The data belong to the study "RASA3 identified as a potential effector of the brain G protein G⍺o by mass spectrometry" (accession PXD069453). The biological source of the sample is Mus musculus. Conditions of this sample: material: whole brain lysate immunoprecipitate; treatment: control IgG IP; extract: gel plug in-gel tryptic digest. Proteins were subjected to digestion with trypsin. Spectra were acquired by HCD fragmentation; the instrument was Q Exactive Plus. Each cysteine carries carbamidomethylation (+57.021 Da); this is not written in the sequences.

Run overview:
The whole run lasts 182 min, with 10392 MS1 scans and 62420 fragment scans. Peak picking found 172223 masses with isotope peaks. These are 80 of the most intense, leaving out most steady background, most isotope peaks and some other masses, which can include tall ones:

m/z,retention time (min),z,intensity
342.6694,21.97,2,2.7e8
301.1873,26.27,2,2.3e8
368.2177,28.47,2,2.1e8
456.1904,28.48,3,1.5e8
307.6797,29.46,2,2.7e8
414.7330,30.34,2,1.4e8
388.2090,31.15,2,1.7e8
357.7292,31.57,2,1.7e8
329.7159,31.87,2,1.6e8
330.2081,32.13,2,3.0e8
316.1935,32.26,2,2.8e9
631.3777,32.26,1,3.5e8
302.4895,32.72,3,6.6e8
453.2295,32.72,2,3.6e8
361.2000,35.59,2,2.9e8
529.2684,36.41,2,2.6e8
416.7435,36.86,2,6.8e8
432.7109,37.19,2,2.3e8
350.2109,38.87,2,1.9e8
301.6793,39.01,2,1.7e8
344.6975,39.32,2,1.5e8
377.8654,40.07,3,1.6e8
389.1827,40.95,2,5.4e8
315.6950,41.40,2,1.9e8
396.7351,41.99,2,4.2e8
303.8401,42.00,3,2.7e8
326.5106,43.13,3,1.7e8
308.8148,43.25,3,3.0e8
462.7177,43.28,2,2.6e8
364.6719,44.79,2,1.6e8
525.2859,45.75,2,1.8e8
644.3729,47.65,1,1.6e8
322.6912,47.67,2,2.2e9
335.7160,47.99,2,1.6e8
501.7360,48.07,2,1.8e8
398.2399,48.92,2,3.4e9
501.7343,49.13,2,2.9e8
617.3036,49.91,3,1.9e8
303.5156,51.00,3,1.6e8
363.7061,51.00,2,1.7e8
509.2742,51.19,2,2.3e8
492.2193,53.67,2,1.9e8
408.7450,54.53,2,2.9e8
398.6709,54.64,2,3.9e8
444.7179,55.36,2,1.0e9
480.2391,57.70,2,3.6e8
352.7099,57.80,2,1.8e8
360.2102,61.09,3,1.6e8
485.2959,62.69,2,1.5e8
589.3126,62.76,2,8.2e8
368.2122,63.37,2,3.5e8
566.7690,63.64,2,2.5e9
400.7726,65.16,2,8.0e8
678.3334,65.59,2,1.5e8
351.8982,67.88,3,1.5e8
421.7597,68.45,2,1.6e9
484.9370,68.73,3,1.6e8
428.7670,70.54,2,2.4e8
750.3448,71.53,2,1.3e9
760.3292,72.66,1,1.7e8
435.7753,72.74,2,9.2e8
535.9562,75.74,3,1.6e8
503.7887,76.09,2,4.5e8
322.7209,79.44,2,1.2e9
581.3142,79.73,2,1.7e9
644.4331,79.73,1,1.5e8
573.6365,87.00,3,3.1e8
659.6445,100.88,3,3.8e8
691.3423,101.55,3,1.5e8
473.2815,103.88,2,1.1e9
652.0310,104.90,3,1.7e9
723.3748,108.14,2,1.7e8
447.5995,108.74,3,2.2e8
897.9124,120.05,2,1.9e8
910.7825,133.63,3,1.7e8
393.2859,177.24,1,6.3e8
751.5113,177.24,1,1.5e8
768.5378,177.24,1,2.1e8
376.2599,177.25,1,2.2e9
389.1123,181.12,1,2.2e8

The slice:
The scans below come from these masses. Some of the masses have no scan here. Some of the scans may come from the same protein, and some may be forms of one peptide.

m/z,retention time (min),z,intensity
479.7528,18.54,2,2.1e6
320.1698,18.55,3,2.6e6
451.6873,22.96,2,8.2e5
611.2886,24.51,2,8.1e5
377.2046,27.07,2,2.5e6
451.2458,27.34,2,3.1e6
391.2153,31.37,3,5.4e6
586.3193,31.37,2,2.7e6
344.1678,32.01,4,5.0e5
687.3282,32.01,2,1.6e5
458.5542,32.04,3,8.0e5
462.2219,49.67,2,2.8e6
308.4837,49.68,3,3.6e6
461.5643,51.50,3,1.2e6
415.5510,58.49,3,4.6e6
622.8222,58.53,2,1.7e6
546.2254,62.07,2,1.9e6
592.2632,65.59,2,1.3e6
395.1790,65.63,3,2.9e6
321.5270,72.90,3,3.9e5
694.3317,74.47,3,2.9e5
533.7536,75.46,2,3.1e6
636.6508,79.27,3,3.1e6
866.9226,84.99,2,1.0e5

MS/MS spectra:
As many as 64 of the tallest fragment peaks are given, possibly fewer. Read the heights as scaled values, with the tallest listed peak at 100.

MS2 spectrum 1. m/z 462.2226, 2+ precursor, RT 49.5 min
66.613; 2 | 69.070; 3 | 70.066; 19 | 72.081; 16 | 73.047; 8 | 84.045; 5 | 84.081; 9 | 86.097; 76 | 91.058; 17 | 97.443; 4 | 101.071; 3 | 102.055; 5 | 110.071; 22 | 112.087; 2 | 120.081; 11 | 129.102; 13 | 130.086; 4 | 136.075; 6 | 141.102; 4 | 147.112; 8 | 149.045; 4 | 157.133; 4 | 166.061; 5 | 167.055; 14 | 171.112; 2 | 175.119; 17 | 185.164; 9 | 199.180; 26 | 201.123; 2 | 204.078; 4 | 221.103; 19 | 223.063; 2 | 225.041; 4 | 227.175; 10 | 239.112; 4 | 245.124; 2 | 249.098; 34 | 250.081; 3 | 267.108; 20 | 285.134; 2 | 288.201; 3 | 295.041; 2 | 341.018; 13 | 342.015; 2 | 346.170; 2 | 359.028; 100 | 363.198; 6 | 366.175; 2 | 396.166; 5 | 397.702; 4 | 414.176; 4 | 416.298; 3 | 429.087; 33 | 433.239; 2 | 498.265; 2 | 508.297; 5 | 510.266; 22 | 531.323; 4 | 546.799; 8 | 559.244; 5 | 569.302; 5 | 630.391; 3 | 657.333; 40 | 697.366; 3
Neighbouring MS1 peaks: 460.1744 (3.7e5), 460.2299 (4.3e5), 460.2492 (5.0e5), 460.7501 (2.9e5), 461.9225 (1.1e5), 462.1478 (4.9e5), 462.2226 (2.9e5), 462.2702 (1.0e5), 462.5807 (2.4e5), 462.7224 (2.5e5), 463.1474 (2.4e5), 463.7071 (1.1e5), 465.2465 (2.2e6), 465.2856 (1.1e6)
Interpretation: EHFFTSR (secure)
Source protein: Signal-induced proliferation-associated 1-like protein 1 (Sipa1l1, Q8C0T5)
Ion assignments: 84.05 -> Imm-E-H2O | 102.06 -> a1 | 110.07 -> Imm-H | 112.09 -> Imm-R-NH3 | 120.08 -> Imm-F | 175.12 -> y1 | 239.11 -> a2 | 245.12 -> y2-NH3 | 249.10 -> b2-H2O | 267.11 -> b2 | 346.17 -> y3-NH3 | 363.20 -> y3 | 396.17 -> b3-H2O | 397.70 -> y6++ | 414.18 -> b3 | 510.27 -> y4 | 657.33 -> y5

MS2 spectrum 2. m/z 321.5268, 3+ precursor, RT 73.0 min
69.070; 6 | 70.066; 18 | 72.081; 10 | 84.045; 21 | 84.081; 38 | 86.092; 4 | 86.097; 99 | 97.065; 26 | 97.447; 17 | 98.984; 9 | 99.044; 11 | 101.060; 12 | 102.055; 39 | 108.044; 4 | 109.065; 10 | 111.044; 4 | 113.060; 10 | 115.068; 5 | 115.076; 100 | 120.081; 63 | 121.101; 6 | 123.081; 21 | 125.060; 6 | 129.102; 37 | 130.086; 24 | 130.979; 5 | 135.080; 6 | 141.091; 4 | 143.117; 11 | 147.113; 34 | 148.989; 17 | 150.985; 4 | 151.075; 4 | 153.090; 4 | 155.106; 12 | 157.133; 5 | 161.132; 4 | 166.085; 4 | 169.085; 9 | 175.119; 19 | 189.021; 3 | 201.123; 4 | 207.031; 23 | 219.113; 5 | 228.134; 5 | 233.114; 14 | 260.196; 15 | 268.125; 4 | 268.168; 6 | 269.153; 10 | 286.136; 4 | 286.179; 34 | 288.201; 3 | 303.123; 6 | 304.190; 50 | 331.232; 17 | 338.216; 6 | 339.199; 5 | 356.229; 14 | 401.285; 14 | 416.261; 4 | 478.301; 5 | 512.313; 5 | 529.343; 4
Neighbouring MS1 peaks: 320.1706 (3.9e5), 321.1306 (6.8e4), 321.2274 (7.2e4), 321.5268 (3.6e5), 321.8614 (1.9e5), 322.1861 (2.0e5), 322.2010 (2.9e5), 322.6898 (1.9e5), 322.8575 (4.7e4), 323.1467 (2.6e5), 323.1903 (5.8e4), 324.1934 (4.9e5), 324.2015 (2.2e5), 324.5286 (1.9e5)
Interpretation: KNIEFALK (secure)
Source protein: E3 ubiquitin-protein ligase HERC2 (Herc2, Q4U2R1)
Ion assignments: 84.05 -> Imm-E-H2O | 84.08 -> Imm-K-NH3 | 86.10 -> Imm-L/I | 102.06 -> Imm-E | 120.08 -> Imm-F | 129.10 -> y1-H2O | 130.09 -> y1-NH3 | 147.11 -> y1 | 260.20 -> y2 | 331.23 -> y3 | 338.22 -> b3-H2O | 339.20 -> b3-NH3 | 356.23 -> b3 | 478.30 -> y4

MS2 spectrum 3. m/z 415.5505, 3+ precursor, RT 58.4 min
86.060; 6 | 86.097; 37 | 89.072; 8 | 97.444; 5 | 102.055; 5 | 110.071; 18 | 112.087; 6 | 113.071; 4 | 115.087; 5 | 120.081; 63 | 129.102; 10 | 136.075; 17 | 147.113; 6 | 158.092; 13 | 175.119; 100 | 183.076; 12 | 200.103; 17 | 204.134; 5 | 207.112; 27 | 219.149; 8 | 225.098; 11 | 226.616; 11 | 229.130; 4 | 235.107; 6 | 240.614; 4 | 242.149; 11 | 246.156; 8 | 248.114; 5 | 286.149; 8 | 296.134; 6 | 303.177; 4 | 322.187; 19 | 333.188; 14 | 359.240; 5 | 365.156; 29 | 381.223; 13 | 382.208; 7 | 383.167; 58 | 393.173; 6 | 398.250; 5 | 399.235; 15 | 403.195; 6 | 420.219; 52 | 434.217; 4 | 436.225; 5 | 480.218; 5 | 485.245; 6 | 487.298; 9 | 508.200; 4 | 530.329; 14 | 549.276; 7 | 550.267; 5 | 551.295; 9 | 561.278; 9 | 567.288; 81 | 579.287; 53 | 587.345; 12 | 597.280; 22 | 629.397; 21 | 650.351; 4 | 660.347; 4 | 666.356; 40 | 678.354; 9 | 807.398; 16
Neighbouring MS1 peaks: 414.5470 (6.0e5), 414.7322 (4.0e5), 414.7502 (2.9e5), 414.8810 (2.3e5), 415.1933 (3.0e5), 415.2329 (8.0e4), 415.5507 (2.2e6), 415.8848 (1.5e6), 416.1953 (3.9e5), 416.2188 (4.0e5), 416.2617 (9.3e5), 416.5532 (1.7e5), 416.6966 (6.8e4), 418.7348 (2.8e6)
Interpretation: HSASPVVFSSAR (secure)
Source protein: Signal-induced proliferation-associated 1-like protein 1 (Sipa1l1, Q8C0T5)
Ion assignments: 110.07 -> Imm-H | 112.09 -> Imm-R-NH3 | 120.08 -> Imm-F | 158.09 -> y1-NH3 | 175.12 -> y1 | 207.11 -> int FS-CO | 225.10 -> b2 | 229.13 -> y2-NH3 | 235.11 -> int FS | 240.61 -> b5++ | 246.16 -> y2 | 296.13 -> b3 | 333.19 -> y3 | 365.16 -> b4-H2O | 383.17 -> b4 | 393.17 -> int FSSA | 403.20 -> y4-NH3 | 420.22 -> y4 | 480.22 -> b5 | 549.28 -> y5-H2O | 551.30 -> a6 | 561.28 -> b6-H2O | 567.29 -> y5 | 579.29 -> b6 | 660.35 -> b7-H2O | 666.36 -> y6 | 678.35 -> b7

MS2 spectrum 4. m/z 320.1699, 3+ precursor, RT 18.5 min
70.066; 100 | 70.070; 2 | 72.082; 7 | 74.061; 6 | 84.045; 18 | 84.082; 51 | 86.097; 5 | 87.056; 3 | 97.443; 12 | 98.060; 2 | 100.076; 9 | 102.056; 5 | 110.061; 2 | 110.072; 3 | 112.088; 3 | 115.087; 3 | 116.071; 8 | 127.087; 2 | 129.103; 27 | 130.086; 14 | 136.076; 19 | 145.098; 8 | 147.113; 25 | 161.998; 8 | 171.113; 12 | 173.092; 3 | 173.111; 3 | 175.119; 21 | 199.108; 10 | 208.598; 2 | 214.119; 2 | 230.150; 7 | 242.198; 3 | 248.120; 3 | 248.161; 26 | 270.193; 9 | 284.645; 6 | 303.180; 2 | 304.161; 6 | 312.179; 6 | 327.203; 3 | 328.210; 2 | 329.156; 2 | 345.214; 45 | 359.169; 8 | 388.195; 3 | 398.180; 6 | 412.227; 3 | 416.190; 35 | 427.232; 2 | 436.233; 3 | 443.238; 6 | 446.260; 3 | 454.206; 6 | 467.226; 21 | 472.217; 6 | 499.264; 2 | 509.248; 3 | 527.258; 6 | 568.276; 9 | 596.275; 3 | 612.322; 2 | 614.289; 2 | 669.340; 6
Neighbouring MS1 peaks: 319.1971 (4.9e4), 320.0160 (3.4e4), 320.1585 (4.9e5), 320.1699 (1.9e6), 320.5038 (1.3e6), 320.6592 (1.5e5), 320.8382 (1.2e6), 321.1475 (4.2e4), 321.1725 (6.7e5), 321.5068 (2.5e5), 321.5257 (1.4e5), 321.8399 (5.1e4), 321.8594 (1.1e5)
Interpretation: SDRGPTPTK (secure)
Source protein: Signal-induced proliferation-associated 1-like protein 1 (Sipa1l1, Q8C0T5)
Ion assignments: 70.07 -> Imm-P | 74.06 -> y1++ | 84.08 -> Imm-K-NH3 | 112.09 -> Imm-R-NH3 | 116.07 -> y2-NH3++ | 129.10 -> y1-H2O | 130.09 -> y1-NH3 | 147.11 -> y1 | 171.11 -> int PT-CO | 173.11 -> y3++ | 199.11 -> int PT | 208.60 -> b4++ | 230.15 -> y2-H2O | 248.12 -> b5-H2O++ | 248.16 -> y2 | 327.20 -> y3-H2O | 329.16 -> int DRG | 345.21 -> y3 | 359.17 -> b3 | 388.20 -> a4 | 398.18 -> b4-H2O | 416.19 -> b4 | 427.23 -> y8-H2O++ | 436.23 -> y8++ | 446.26 -> y4 | 596.28 -> b6-H2O | 614.29 -> b6

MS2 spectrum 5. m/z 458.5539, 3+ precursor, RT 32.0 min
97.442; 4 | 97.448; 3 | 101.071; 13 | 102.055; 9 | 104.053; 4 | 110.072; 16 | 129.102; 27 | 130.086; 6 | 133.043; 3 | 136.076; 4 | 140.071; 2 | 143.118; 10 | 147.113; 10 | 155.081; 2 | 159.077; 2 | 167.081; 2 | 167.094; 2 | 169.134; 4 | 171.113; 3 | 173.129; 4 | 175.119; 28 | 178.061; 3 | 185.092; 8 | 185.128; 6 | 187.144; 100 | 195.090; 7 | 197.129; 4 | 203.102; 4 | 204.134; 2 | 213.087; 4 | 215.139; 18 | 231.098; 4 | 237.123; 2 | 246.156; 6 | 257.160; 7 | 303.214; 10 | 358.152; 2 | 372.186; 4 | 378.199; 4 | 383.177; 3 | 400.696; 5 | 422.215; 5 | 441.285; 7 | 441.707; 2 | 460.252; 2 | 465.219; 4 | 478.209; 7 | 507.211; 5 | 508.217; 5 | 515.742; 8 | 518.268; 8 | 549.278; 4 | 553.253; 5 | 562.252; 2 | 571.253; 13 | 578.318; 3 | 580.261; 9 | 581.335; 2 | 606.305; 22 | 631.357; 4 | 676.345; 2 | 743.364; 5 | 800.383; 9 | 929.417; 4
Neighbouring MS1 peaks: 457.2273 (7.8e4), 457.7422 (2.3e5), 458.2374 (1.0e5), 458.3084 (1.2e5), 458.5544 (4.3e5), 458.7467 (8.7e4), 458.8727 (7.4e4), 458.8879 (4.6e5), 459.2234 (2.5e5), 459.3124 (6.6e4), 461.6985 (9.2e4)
Interpretation: TLETEGHGMDRK (secure)
Source protein: Signal-induced proliferation-associated 1-like protein 1 (Sipa1l1, Q8C0T5)
Ion assignments: 102.06 -> Imm-E | 104.05 -> Imm-M | 110.07 -> Imm-H | 129.10 -> y1-H2O | 130.09 -> y1-NH3 | 147.11 -> y1 | 187.14 -> a2 | 197.13 -> b2-H2O | 203.10 -> int ET-CO | 213.09 -> int ET-H2O | 215.14 -> b2 | 231.10 -> int ET | 303.21 -> y2 | 372.19 -> y6++ | 400.70 -> y7++ | 465.22 -> y8++ | 515.74 -> y9++ | 549.28 -> y4 | 571.25 -> y10-H2O++ | 580.26 -> y10++ | 606.31 -> y5 | 743.36 -> y6 | 800.38 -> y7 | 929.42 -> y8

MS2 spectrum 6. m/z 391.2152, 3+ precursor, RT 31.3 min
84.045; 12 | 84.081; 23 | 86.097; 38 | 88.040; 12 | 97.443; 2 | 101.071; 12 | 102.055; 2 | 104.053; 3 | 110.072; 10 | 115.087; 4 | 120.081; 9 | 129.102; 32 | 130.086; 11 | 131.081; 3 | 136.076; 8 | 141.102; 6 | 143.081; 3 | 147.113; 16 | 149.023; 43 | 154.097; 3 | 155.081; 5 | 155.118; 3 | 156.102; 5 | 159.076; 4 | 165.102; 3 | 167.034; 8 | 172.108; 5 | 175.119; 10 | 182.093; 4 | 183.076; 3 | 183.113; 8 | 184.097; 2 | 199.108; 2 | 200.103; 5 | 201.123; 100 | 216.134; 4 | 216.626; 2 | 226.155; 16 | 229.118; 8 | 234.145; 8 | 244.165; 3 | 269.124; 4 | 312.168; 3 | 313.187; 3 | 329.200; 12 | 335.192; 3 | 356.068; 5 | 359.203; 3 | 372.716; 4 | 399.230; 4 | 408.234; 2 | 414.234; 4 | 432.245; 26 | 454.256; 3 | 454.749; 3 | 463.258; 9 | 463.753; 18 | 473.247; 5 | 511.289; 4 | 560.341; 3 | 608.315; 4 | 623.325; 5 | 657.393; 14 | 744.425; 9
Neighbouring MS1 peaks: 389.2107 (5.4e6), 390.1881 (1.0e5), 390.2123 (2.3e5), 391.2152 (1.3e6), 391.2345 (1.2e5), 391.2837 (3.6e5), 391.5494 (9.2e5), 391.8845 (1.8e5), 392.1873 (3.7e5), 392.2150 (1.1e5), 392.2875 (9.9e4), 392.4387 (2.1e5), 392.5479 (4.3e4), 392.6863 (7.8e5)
Interpretation: DLQASPKPTSK (secure)
Source protein: Signal-induced proliferation-associated 1-like protein 1 (Sipa1l1, Q8C0T5)
Ion assignments: 84.05 -> Imm-Q-NH3 | 84.08 -> Imm-K-NH3 | 86.10 -> Imm-L/I | 88.04 -> a1 | 101.07 -> Imm-Q | 129.10 -> y1-H2O | 130.09 -> y1-NH3 | 131.08 -> int AS-CO | 147.11 -> y1 | 159.08 -> int AS | 172.11 -> int QA-CO | 199.11 -> int PT | 200.10 -> int QA | 201.12 -> a2 | 216.13 -> y2-H2O | 216.63 -> y4++ | 226.16 -> int PK | 229.12 -> b2 | 234.15 -> y2 | 313.19 -> int LQA | 329.20 -> y6++ | 335.19 -> y3 | 372.72 -> y7++ | 399.23 -> y8-H2O++ | 408.23 -> y8++ | 414.23 -> y4-H2O | 432.25 -> y4 | 463.26 -> y9-H2O++ | 463.75 -> y9-NH3++ | 511.29 -> int PKPTS | 560.34 -> y5 | 657.39 -> y6 | 744.43 -> y7

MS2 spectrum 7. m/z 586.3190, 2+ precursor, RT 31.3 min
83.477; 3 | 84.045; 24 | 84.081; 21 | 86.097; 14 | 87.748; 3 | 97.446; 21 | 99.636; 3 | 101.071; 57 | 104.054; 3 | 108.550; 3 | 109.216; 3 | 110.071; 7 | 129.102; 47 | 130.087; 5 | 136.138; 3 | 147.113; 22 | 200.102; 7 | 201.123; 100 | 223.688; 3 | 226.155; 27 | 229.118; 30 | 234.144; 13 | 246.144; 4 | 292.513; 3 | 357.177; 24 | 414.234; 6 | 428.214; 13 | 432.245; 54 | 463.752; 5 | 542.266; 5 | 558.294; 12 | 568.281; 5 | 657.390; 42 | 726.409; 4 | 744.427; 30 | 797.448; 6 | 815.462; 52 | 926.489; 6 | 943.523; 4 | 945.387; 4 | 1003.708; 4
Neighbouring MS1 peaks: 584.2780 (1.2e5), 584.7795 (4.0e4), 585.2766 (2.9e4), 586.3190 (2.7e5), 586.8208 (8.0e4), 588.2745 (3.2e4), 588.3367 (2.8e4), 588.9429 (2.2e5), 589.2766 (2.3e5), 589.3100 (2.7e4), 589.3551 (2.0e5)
Same neutral mass as scan 6, at another charge and at about the same time. Recurring here: scan 6's b2, y1, y2, y4, y6 and y7.
Interpretation: DLQASPKPTSK (secure)
Source protein: Signal-induced proliferation-associated 1-like protein 1 (Sipa1l1, Q8C0T5)
Ion assignments: 84.05 -> Imm-Q-NH3 | 84.08 -> Imm-K-NH3 | 86.10 -> Imm-L/I | 101.07 -> Imm-Q | 129.10 -> y1-H2O | 130.09 -> y1-NH3 | 147.11 -> y1 | 200.10 -> int QA | 201.12 -> a2 | 226.16 -> int PK | 229.12 -> b2 | 234.14 -> y2 | 357.18 -> b3 | 414.23 -> y4-H2O | 428.21 -> b4 | 432.25 -> y4 | 463.75 -> y9-NH3++ | 657.39 -> y6 | 726.41 -> y7-H2O | 744.43 -> y7 | 797.45 -> y8-H2O | 815.46 -> y8 | 926.49 -> y9-NH3 | 943.52 -> y9

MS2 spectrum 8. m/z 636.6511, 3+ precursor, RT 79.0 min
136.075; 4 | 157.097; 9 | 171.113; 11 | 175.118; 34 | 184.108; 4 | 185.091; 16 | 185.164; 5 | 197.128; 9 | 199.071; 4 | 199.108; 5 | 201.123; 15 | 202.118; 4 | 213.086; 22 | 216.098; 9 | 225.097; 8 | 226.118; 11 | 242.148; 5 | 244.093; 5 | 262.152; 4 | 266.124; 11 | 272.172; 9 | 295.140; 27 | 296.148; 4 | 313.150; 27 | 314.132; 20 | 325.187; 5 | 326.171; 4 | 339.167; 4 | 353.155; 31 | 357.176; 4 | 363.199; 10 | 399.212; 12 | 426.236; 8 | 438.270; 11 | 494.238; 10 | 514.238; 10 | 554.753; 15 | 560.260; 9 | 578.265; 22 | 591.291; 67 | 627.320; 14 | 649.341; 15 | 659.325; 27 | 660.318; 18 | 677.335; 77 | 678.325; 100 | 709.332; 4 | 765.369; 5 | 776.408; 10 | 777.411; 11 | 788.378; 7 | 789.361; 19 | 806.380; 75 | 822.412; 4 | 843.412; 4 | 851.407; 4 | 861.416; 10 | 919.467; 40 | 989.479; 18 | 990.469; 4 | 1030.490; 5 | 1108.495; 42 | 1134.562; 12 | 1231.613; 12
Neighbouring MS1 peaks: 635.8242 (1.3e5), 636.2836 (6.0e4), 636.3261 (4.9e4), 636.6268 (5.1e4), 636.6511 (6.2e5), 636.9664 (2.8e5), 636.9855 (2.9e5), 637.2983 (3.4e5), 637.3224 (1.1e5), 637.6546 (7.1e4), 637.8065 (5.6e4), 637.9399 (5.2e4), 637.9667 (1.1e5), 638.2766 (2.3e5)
Interpretation: GAHSPQVPSQLQSPMTSR (secure)
Source protein: Signal-induced proliferation-associated 1-like protein 1 (Sipa1l1, Q8C0T5)
Ion assignments: 157.10 -> int SP-CO | 175.12 -> y1 | 185.09 -> int SP | 197.13 -> int VP | 216.10 -> int SQ | 225.10 -> int HS | 226.12 -> int PQ | 242.15 -> int QL | 262.15 -> y2 | 266.12 -> b3 | 295.14 -> int SPQ-H2O | 296.15 -> y5++ | 313.15 -> int SPQ | 325.19 -> int PQV | 339.17 -> b7++ | 353.16 -> b4 | 363.20 -> y3 | 426.24 -> int PSQL | 494.24 -> y4 | 560.26 -> b6-H2O | 578.27 -> b6 | 591.29 -> y5 | 649.34 -> a7 | 659.33 -> b13++ | 660.32 -> b7-NH3 | 677.34 -> b7 | 678.33 -> y6 | 788.38 -> y7-H2O | 789.36 -> y7-NH3 | 806.38 -> y7 | 843.41 -> b9-H2O | 861.42 -> b9 | 919.47 -> y8 | 989.48 -> b10 | 1030.49 -> y9-NH3 | 1134.56 -> y10 | 1231.61 -> y11

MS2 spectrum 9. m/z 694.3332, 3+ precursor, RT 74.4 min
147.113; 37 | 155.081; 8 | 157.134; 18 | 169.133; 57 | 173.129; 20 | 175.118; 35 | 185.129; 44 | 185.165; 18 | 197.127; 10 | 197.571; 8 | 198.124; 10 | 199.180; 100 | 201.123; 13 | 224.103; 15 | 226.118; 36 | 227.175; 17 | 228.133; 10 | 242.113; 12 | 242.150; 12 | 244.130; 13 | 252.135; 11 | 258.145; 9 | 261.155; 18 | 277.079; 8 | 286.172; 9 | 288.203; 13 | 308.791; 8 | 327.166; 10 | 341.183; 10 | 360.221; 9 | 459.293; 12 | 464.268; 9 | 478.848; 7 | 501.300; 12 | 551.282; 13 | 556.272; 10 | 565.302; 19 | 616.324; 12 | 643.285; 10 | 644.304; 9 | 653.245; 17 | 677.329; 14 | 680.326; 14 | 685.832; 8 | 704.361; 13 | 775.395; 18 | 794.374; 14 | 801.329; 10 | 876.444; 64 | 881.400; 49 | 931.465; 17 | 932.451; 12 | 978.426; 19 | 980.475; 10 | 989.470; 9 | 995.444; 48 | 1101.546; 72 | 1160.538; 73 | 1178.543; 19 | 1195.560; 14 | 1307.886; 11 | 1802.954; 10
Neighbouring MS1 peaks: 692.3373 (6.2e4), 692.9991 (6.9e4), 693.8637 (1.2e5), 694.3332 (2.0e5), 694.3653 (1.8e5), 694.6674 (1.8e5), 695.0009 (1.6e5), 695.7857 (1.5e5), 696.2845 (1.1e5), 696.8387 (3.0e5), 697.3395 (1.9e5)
Interpretation: GSPVSQGSSVSLNSNDSAM(ox)LK (secure)
Source protein: Signal-induced proliferation-associated 1-like protein 1 (Sipa1l1, Q8C0T5)
Ion assignments: 147.11 -> y1 | 224.10 -> b3-H2O | 242.11 -> b3 | 341.18 -> b4 | 501.30 -> y5-CH4SO | 556.27 -> b6 | 565.30 -> y5 | 680.33 -> y6 | 794.37 -> y7 | 881.40 -> y8 | 978.43 -> y9-NH3 | 995.44 -> y9 | 1178.54 -> y11-NH3 | 1195.56 -> y11
Likely also present: ALTPQTAETDAIR, charge 2, m/z 693.86; its peaks: 175.12 -> y1 | 185.13 -> b2 | 288.20 -> y2 | 704.36 -> y6 | 775.40 -> y7 | 876.44 -> y8 | 1101.55 -> y10

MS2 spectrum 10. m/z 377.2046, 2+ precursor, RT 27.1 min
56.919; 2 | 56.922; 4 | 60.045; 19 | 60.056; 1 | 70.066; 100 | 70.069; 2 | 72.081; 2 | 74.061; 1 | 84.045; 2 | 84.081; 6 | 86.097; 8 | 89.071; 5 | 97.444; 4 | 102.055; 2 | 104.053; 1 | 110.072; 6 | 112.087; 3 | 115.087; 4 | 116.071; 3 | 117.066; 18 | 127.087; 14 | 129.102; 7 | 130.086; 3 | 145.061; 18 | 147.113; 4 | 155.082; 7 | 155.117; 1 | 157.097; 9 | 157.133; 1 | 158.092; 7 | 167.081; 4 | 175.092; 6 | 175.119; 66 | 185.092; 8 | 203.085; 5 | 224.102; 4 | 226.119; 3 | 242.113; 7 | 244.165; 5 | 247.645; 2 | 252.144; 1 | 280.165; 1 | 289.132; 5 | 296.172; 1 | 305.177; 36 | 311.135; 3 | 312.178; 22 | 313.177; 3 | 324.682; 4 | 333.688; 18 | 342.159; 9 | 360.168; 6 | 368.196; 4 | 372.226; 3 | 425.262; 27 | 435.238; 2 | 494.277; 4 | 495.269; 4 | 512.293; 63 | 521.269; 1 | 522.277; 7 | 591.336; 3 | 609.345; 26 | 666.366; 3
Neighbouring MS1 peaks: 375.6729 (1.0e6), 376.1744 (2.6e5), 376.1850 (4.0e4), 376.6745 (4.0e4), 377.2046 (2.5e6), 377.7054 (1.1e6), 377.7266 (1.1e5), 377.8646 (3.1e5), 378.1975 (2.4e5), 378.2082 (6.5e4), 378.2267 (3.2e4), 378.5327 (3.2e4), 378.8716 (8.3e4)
Interpretation: SGPSLHR (secure)
Source protein: Signal-induced proliferation-associated 1-like protein 1 (Sipa1l1, Q8C0T5)
Ion assignments: 60.05 -> a1 | 70.07 -> Imm-P | 86.10 -> Imm-L/I | 110.07 -> Imm-H | 112.09 -> Imm-R-NH3 | 117.07 -> a2 | 127.09 -> int GP-CO | 145.06 -> b2 | 155.08 -> int GP | 157.10 -> int PS-CO | 158.09 -> y1-NH3 | 167.08 -> int PS-H2O | 175.12 -> y1 | 185.09 -> int PS | 224.10 -> b3-H2O | 242.11 -> b3 | 247.65 -> y4-H2O++ | 296.17 -> y5-H2O++ | 305.18 -> y5++ | 311.14 -> b4-H2O | 312.18 -> y2 | 324.68 -> y6-H2O++ | 333.69 -> y6++ | 368.20 -> precursor-H2O++ | 425.26 -> y3 | 435.24 -> int PSLH | 495.27 -> y4-NH3 | 512.29 -> y4 | 591.34 -> y5-H2O | 609.35 -> y5 | 666.37 -> y6

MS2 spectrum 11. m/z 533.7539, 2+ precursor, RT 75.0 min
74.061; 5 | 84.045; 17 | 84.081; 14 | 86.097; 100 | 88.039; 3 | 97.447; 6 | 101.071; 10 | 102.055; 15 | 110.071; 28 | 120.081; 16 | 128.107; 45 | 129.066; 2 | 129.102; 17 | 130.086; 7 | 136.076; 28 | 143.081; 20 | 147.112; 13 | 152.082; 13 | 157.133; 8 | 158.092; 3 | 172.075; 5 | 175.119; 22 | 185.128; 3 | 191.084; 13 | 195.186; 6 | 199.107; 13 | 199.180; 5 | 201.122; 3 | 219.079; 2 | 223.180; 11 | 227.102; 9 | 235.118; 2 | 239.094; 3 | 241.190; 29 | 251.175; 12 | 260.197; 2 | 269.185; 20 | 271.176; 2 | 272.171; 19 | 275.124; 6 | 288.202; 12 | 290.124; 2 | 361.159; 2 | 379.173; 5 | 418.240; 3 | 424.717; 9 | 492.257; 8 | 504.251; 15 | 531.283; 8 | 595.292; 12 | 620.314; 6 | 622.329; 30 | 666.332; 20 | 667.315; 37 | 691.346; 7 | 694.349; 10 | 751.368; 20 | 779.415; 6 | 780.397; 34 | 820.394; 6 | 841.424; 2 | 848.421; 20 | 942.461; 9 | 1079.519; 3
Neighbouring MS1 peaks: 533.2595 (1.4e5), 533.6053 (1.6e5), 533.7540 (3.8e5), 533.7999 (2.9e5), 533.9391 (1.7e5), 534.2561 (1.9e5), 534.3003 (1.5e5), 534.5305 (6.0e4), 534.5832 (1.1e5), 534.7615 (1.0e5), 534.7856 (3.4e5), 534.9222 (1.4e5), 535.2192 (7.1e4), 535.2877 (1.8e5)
Interpretation: SMPEGFGVSR (secure)
Source protein: Signal-induced proliferation-associated 1-like protein 1 (Sipa1l1, Q8C0T5)
Ion assignments: 84.05 -> Imm-E-H2O | 102.06 -> Imm-E | 120.08 -> Imm-F | 158.09 -> y1-NH3 | 175.12 -> y1 | 191.08 -> a2 | 219.08 -> b2 | 418.24 -> y4 | 424.72 -> y8++ | 622.33 -> y6 | 751.37 -> y7 | 848.42 -> y8

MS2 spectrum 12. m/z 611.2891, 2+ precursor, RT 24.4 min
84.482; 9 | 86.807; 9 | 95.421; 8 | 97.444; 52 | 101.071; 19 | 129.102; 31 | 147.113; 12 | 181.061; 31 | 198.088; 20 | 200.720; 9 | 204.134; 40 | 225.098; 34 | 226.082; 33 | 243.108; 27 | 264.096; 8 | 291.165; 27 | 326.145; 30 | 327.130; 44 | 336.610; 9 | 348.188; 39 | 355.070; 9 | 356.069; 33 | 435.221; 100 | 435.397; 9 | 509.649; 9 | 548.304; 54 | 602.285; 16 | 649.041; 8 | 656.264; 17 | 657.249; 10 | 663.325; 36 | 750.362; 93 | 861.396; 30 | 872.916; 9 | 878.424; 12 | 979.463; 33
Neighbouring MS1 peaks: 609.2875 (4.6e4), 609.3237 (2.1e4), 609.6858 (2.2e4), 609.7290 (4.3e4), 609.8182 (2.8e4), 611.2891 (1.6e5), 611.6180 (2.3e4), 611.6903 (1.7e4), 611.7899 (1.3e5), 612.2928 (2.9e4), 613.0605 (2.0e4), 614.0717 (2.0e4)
Interpretation: QNTQSDISGSGK (secure)
Source protein: Signal-induced proliferation-associated 1-like protein 1 (Sipa1l1, Q8C0T5)
Ion assignments: 101.07 -> a1 | 129.10 -> y1-H2O | 147.11 -> y1 | 204.13 -> y2 | 225.10 -> b2-H2O | 226.08 -> b2-NH3 | 243.11 -> b2 | 291.17 -> y3 | 326.15 -> b3-H2O | 327.13 -> b3-NH3 | 348.19 -> y4 | 435.22 -> y5 | 548.30 -> y6 | 602.29 -> precursor-H2O++ | 656.26 -> b6-H2O | 657.25 -> b6-NH3 | 663.33 -> y7 | 750.36 -> y8 | 861.40 -> y9-NH3 | 878.42 -> y9 | 979.46 -> y10

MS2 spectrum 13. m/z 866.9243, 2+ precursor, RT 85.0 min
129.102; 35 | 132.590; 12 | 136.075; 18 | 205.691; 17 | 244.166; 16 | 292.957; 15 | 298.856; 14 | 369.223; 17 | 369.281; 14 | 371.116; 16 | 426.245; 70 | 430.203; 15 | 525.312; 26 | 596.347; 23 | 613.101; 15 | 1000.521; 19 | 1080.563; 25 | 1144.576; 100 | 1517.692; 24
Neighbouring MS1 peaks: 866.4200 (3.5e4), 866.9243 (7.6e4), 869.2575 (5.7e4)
Interpretation: SQN(deam)GSLGSSVM(ox)AAVGPPR picked at isotope +1 (favoured); alternatively SQ(deam)NGSLGSSVM(ox)AAVGPPR picked at isotope +1 (outside chance)
Source protein: Signal-induced proliferation-associated 1-like protein 1 (Sipa1l1, Q8C0T5)
Ion assignments under the best match: 369.22 -> y3 | 371.12 -> b4-NH3 | 426.25 -> y4 | 525.31 -> y5 | 596.35 -> y6 | 1000.52 -> y10 | 1144.58 -> y12

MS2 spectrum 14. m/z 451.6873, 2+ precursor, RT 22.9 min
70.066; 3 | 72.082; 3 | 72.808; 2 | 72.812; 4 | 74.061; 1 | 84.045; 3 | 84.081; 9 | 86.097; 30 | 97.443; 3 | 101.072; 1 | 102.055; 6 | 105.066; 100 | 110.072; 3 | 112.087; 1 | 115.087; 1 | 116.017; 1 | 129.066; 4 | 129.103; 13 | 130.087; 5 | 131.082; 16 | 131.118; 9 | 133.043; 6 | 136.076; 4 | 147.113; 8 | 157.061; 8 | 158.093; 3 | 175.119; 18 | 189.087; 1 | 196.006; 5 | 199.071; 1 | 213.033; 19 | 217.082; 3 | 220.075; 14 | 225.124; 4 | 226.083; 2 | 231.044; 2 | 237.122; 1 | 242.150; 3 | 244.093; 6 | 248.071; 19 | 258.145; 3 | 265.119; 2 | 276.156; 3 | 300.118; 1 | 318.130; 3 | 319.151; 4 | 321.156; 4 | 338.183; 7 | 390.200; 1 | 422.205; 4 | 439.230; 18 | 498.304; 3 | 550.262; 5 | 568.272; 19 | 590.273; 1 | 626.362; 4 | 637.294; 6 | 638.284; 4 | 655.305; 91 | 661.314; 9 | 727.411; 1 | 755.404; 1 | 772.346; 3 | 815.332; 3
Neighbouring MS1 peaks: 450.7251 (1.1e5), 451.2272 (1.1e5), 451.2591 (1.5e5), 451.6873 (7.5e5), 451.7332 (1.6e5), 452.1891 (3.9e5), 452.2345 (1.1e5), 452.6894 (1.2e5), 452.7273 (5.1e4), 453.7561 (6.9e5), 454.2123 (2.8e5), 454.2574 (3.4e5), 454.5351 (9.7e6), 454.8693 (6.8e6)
Interpretation: SCSETYR (secure)
Source protein: Signal-induced proliferation-associated 1-like protein 1 (Sipa1l1, Q8C0T5)
Ion assignments: 74.06 -> Imm-T | 84.05 -> Imm-E-H2O | 102.06 -> Imm-E | 112.09 -> Imm-R-NH3 | 133.04 -> Imm-C(cam) | 136.08 -> Imm-Y | 158.09 -> y1-NH3 | 175.12 -> y1 | 189.09 -> int SE-CO | 199.07 -> int SE-H2O | 217.08 -> int SE | 220.08 -> a2 | 237.12 -> int TY-CO | 248.07 -> b2 | 265.12 -> int TY | 300.12 -> int SET-H2O | 318.13 -> int SET | 319.15 -> y5-H2O++ | 321.16 -> y2-NH3 | 338.18 -> y2 | 422.21 -> y3-NH3 | 439.23 -> y3 | 550.26 -> y4-H2O | 568.27 -> y4 | 637.29 -> y5-H2O | 638.28 -> y5-NH3 | 655.31 -> y5 | 815.33 -> y6

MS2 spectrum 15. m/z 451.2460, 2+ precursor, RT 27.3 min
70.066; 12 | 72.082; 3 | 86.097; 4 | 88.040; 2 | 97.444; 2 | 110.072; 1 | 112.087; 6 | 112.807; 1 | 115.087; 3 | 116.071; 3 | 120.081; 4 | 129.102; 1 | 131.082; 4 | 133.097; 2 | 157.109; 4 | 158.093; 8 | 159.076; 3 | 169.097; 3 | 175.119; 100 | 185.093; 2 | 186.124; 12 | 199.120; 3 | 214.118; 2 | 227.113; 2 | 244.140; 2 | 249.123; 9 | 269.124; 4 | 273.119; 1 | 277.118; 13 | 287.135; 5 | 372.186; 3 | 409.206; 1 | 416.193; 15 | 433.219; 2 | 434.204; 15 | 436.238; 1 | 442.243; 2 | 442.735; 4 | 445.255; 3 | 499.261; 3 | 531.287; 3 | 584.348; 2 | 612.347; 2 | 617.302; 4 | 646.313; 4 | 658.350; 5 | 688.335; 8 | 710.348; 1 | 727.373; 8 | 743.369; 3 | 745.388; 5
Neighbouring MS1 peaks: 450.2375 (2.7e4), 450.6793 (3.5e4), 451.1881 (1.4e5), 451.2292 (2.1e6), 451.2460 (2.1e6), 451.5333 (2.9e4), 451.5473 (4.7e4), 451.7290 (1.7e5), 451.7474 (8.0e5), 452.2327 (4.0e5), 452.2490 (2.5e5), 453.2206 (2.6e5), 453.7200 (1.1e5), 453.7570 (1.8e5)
Interpretation: RSPASIDR (secure)
Source protein: Signal-induced proliferation-associated 1-like protein 1 (Sipa1l1, Q8C0T5)
Ion assignments: 70.07 -> Imm-P | 86.10 -> Imm-L/I | 88.04 -> Imm-D | 112.09 -> Imm-R-NH3 | 131.08 -> int AS-CO | 157.11 -> y1-H2O | 158.09 -> y1-NH3 | 159.08 -> int AS | 169.10 -> int PA | 175.12 -> y1 | 185.09 -> int SP | 227.11 -> b2-NH3 | 244.14 -> b2 | 273.12 -> y2-NH3 | 442.24 -> precursor-H2O++ | 442.74 -> precursor-NH3++ | 499.26 -> b5 | 584.35 -> a6 | 612.35 -> b6 | 658.35 -> y6 | 710.35 -> b7-NH3 | 727.37 -> b7 | 745.39 -> y7

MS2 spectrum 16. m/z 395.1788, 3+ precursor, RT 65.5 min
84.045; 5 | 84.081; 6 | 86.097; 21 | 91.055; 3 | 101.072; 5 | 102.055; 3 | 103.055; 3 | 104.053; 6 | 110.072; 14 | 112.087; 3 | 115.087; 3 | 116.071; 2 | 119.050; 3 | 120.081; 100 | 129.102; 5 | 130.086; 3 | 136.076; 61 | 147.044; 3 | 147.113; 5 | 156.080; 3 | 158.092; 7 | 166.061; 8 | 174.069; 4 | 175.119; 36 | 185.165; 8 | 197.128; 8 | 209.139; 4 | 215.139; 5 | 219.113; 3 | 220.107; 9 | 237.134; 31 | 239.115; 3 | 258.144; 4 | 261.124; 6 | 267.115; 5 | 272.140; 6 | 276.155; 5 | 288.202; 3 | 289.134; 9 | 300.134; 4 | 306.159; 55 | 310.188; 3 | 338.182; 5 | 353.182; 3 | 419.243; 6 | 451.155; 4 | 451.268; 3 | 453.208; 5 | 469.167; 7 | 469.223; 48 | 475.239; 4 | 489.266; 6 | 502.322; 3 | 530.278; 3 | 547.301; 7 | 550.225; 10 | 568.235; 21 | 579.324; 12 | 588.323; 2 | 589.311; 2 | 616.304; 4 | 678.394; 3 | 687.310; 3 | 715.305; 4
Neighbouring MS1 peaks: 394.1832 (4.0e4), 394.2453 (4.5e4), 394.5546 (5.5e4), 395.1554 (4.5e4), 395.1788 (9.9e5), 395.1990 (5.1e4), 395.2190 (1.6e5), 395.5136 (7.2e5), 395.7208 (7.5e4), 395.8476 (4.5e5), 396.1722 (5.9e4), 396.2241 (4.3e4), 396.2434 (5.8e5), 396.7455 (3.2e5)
Interpretation: VHTDDFYMR (secure)
Source protein: Signal-induced proliferation-associated 1-like protein 1 (Sipa1l1, Q8C0T5)
Ion assignments: 104.05 -> Imm-M | 110.07 -> Imm-H | 112.09 -> Imm-R-NH3 | 120.08 -> Imm-F | 136.08 -> Imm-Y | 158.09 -> y1-NH3 | 175.12 -> y1 | 209.14 -> a2 | 237.13 -> b2 | 239.12 -> int HT | 289.13 -> y2-NH3 | 300.13 -> y4-NH3++ | 306.16 -> y2 | 310.19 -> a3 | 338.18 -> b3 | 453.21 -> b4 | 469.17 -> int HTDD | 469.22 -> y3 | 550.23 -> b5-H2O | 568.24 -> b5 | 687.31 -> a6 | 715.31 -> b6

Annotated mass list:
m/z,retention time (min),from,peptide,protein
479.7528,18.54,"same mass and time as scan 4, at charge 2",SDRGPTPTK,Sipa1l1
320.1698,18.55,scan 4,SDRGPTPTK,Sipa1l1
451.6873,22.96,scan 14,SCSETYR,Sipa1l1
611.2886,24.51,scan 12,QNTQSDISGSGK,Sipa1l1
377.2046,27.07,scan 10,SGPSLHR,Sipa1l1
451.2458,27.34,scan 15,RSPASIDR,Sipa1l1
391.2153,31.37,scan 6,DLQASPKPTSK,Sipa1l1
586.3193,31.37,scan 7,DLQASPKPTSK,Sipa1l1
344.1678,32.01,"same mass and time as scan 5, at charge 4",TLETEGHGMDRK,Sipa1l1
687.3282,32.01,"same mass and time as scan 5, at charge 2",TLETEGHGMDRK,Sipa1l1
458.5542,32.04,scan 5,TLETEGHGMDRK,Sipa1l1
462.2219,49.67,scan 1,EHFFTSR,Sipa1l1
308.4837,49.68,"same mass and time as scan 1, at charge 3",EHFFTSR,Sipa1l1
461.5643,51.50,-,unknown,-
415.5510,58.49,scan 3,HSASPVVFSSAR,Sipa1l1
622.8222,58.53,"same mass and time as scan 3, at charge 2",HSASPVVFSSAR,Sipa1l1
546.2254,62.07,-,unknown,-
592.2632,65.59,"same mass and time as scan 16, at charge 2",VHTDDFYMR,Sipa1l1
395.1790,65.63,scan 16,VHTDDFYMR,Sipa1l1
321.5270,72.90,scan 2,KNIEFALK,Herc2
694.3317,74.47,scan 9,GSPVSQGSSVSLNSNDSAM(ox)LK,Sipa1l1
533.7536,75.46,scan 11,SMPEGFGVSR,Sipa1l1
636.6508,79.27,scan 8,GAHSPQVPSQLQSPMTSR,Sipa1l1
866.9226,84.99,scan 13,SQN(deam)GSLGSSVM(ox)AAVGPPR picked at isotope +1 (uncertain),Sipa1l1

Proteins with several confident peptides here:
- Scans 1, 3, 4, 5, 6, 7, 8, 9, 10, 11, 12, 13, 14, 15 and 16: 14 peptides of Signal-induced proliferation-associated 1-like protein 1 (Sipa1l1, Q8C0T5). These scans cover residues 29-37, 41-58, 113-133, 198-204, 234-242, 1036-1042, 1075-1092, 1170-1199, 1355-1366, 1409-1420, 1503-1513 and 1574-1580 of its 1782 residues.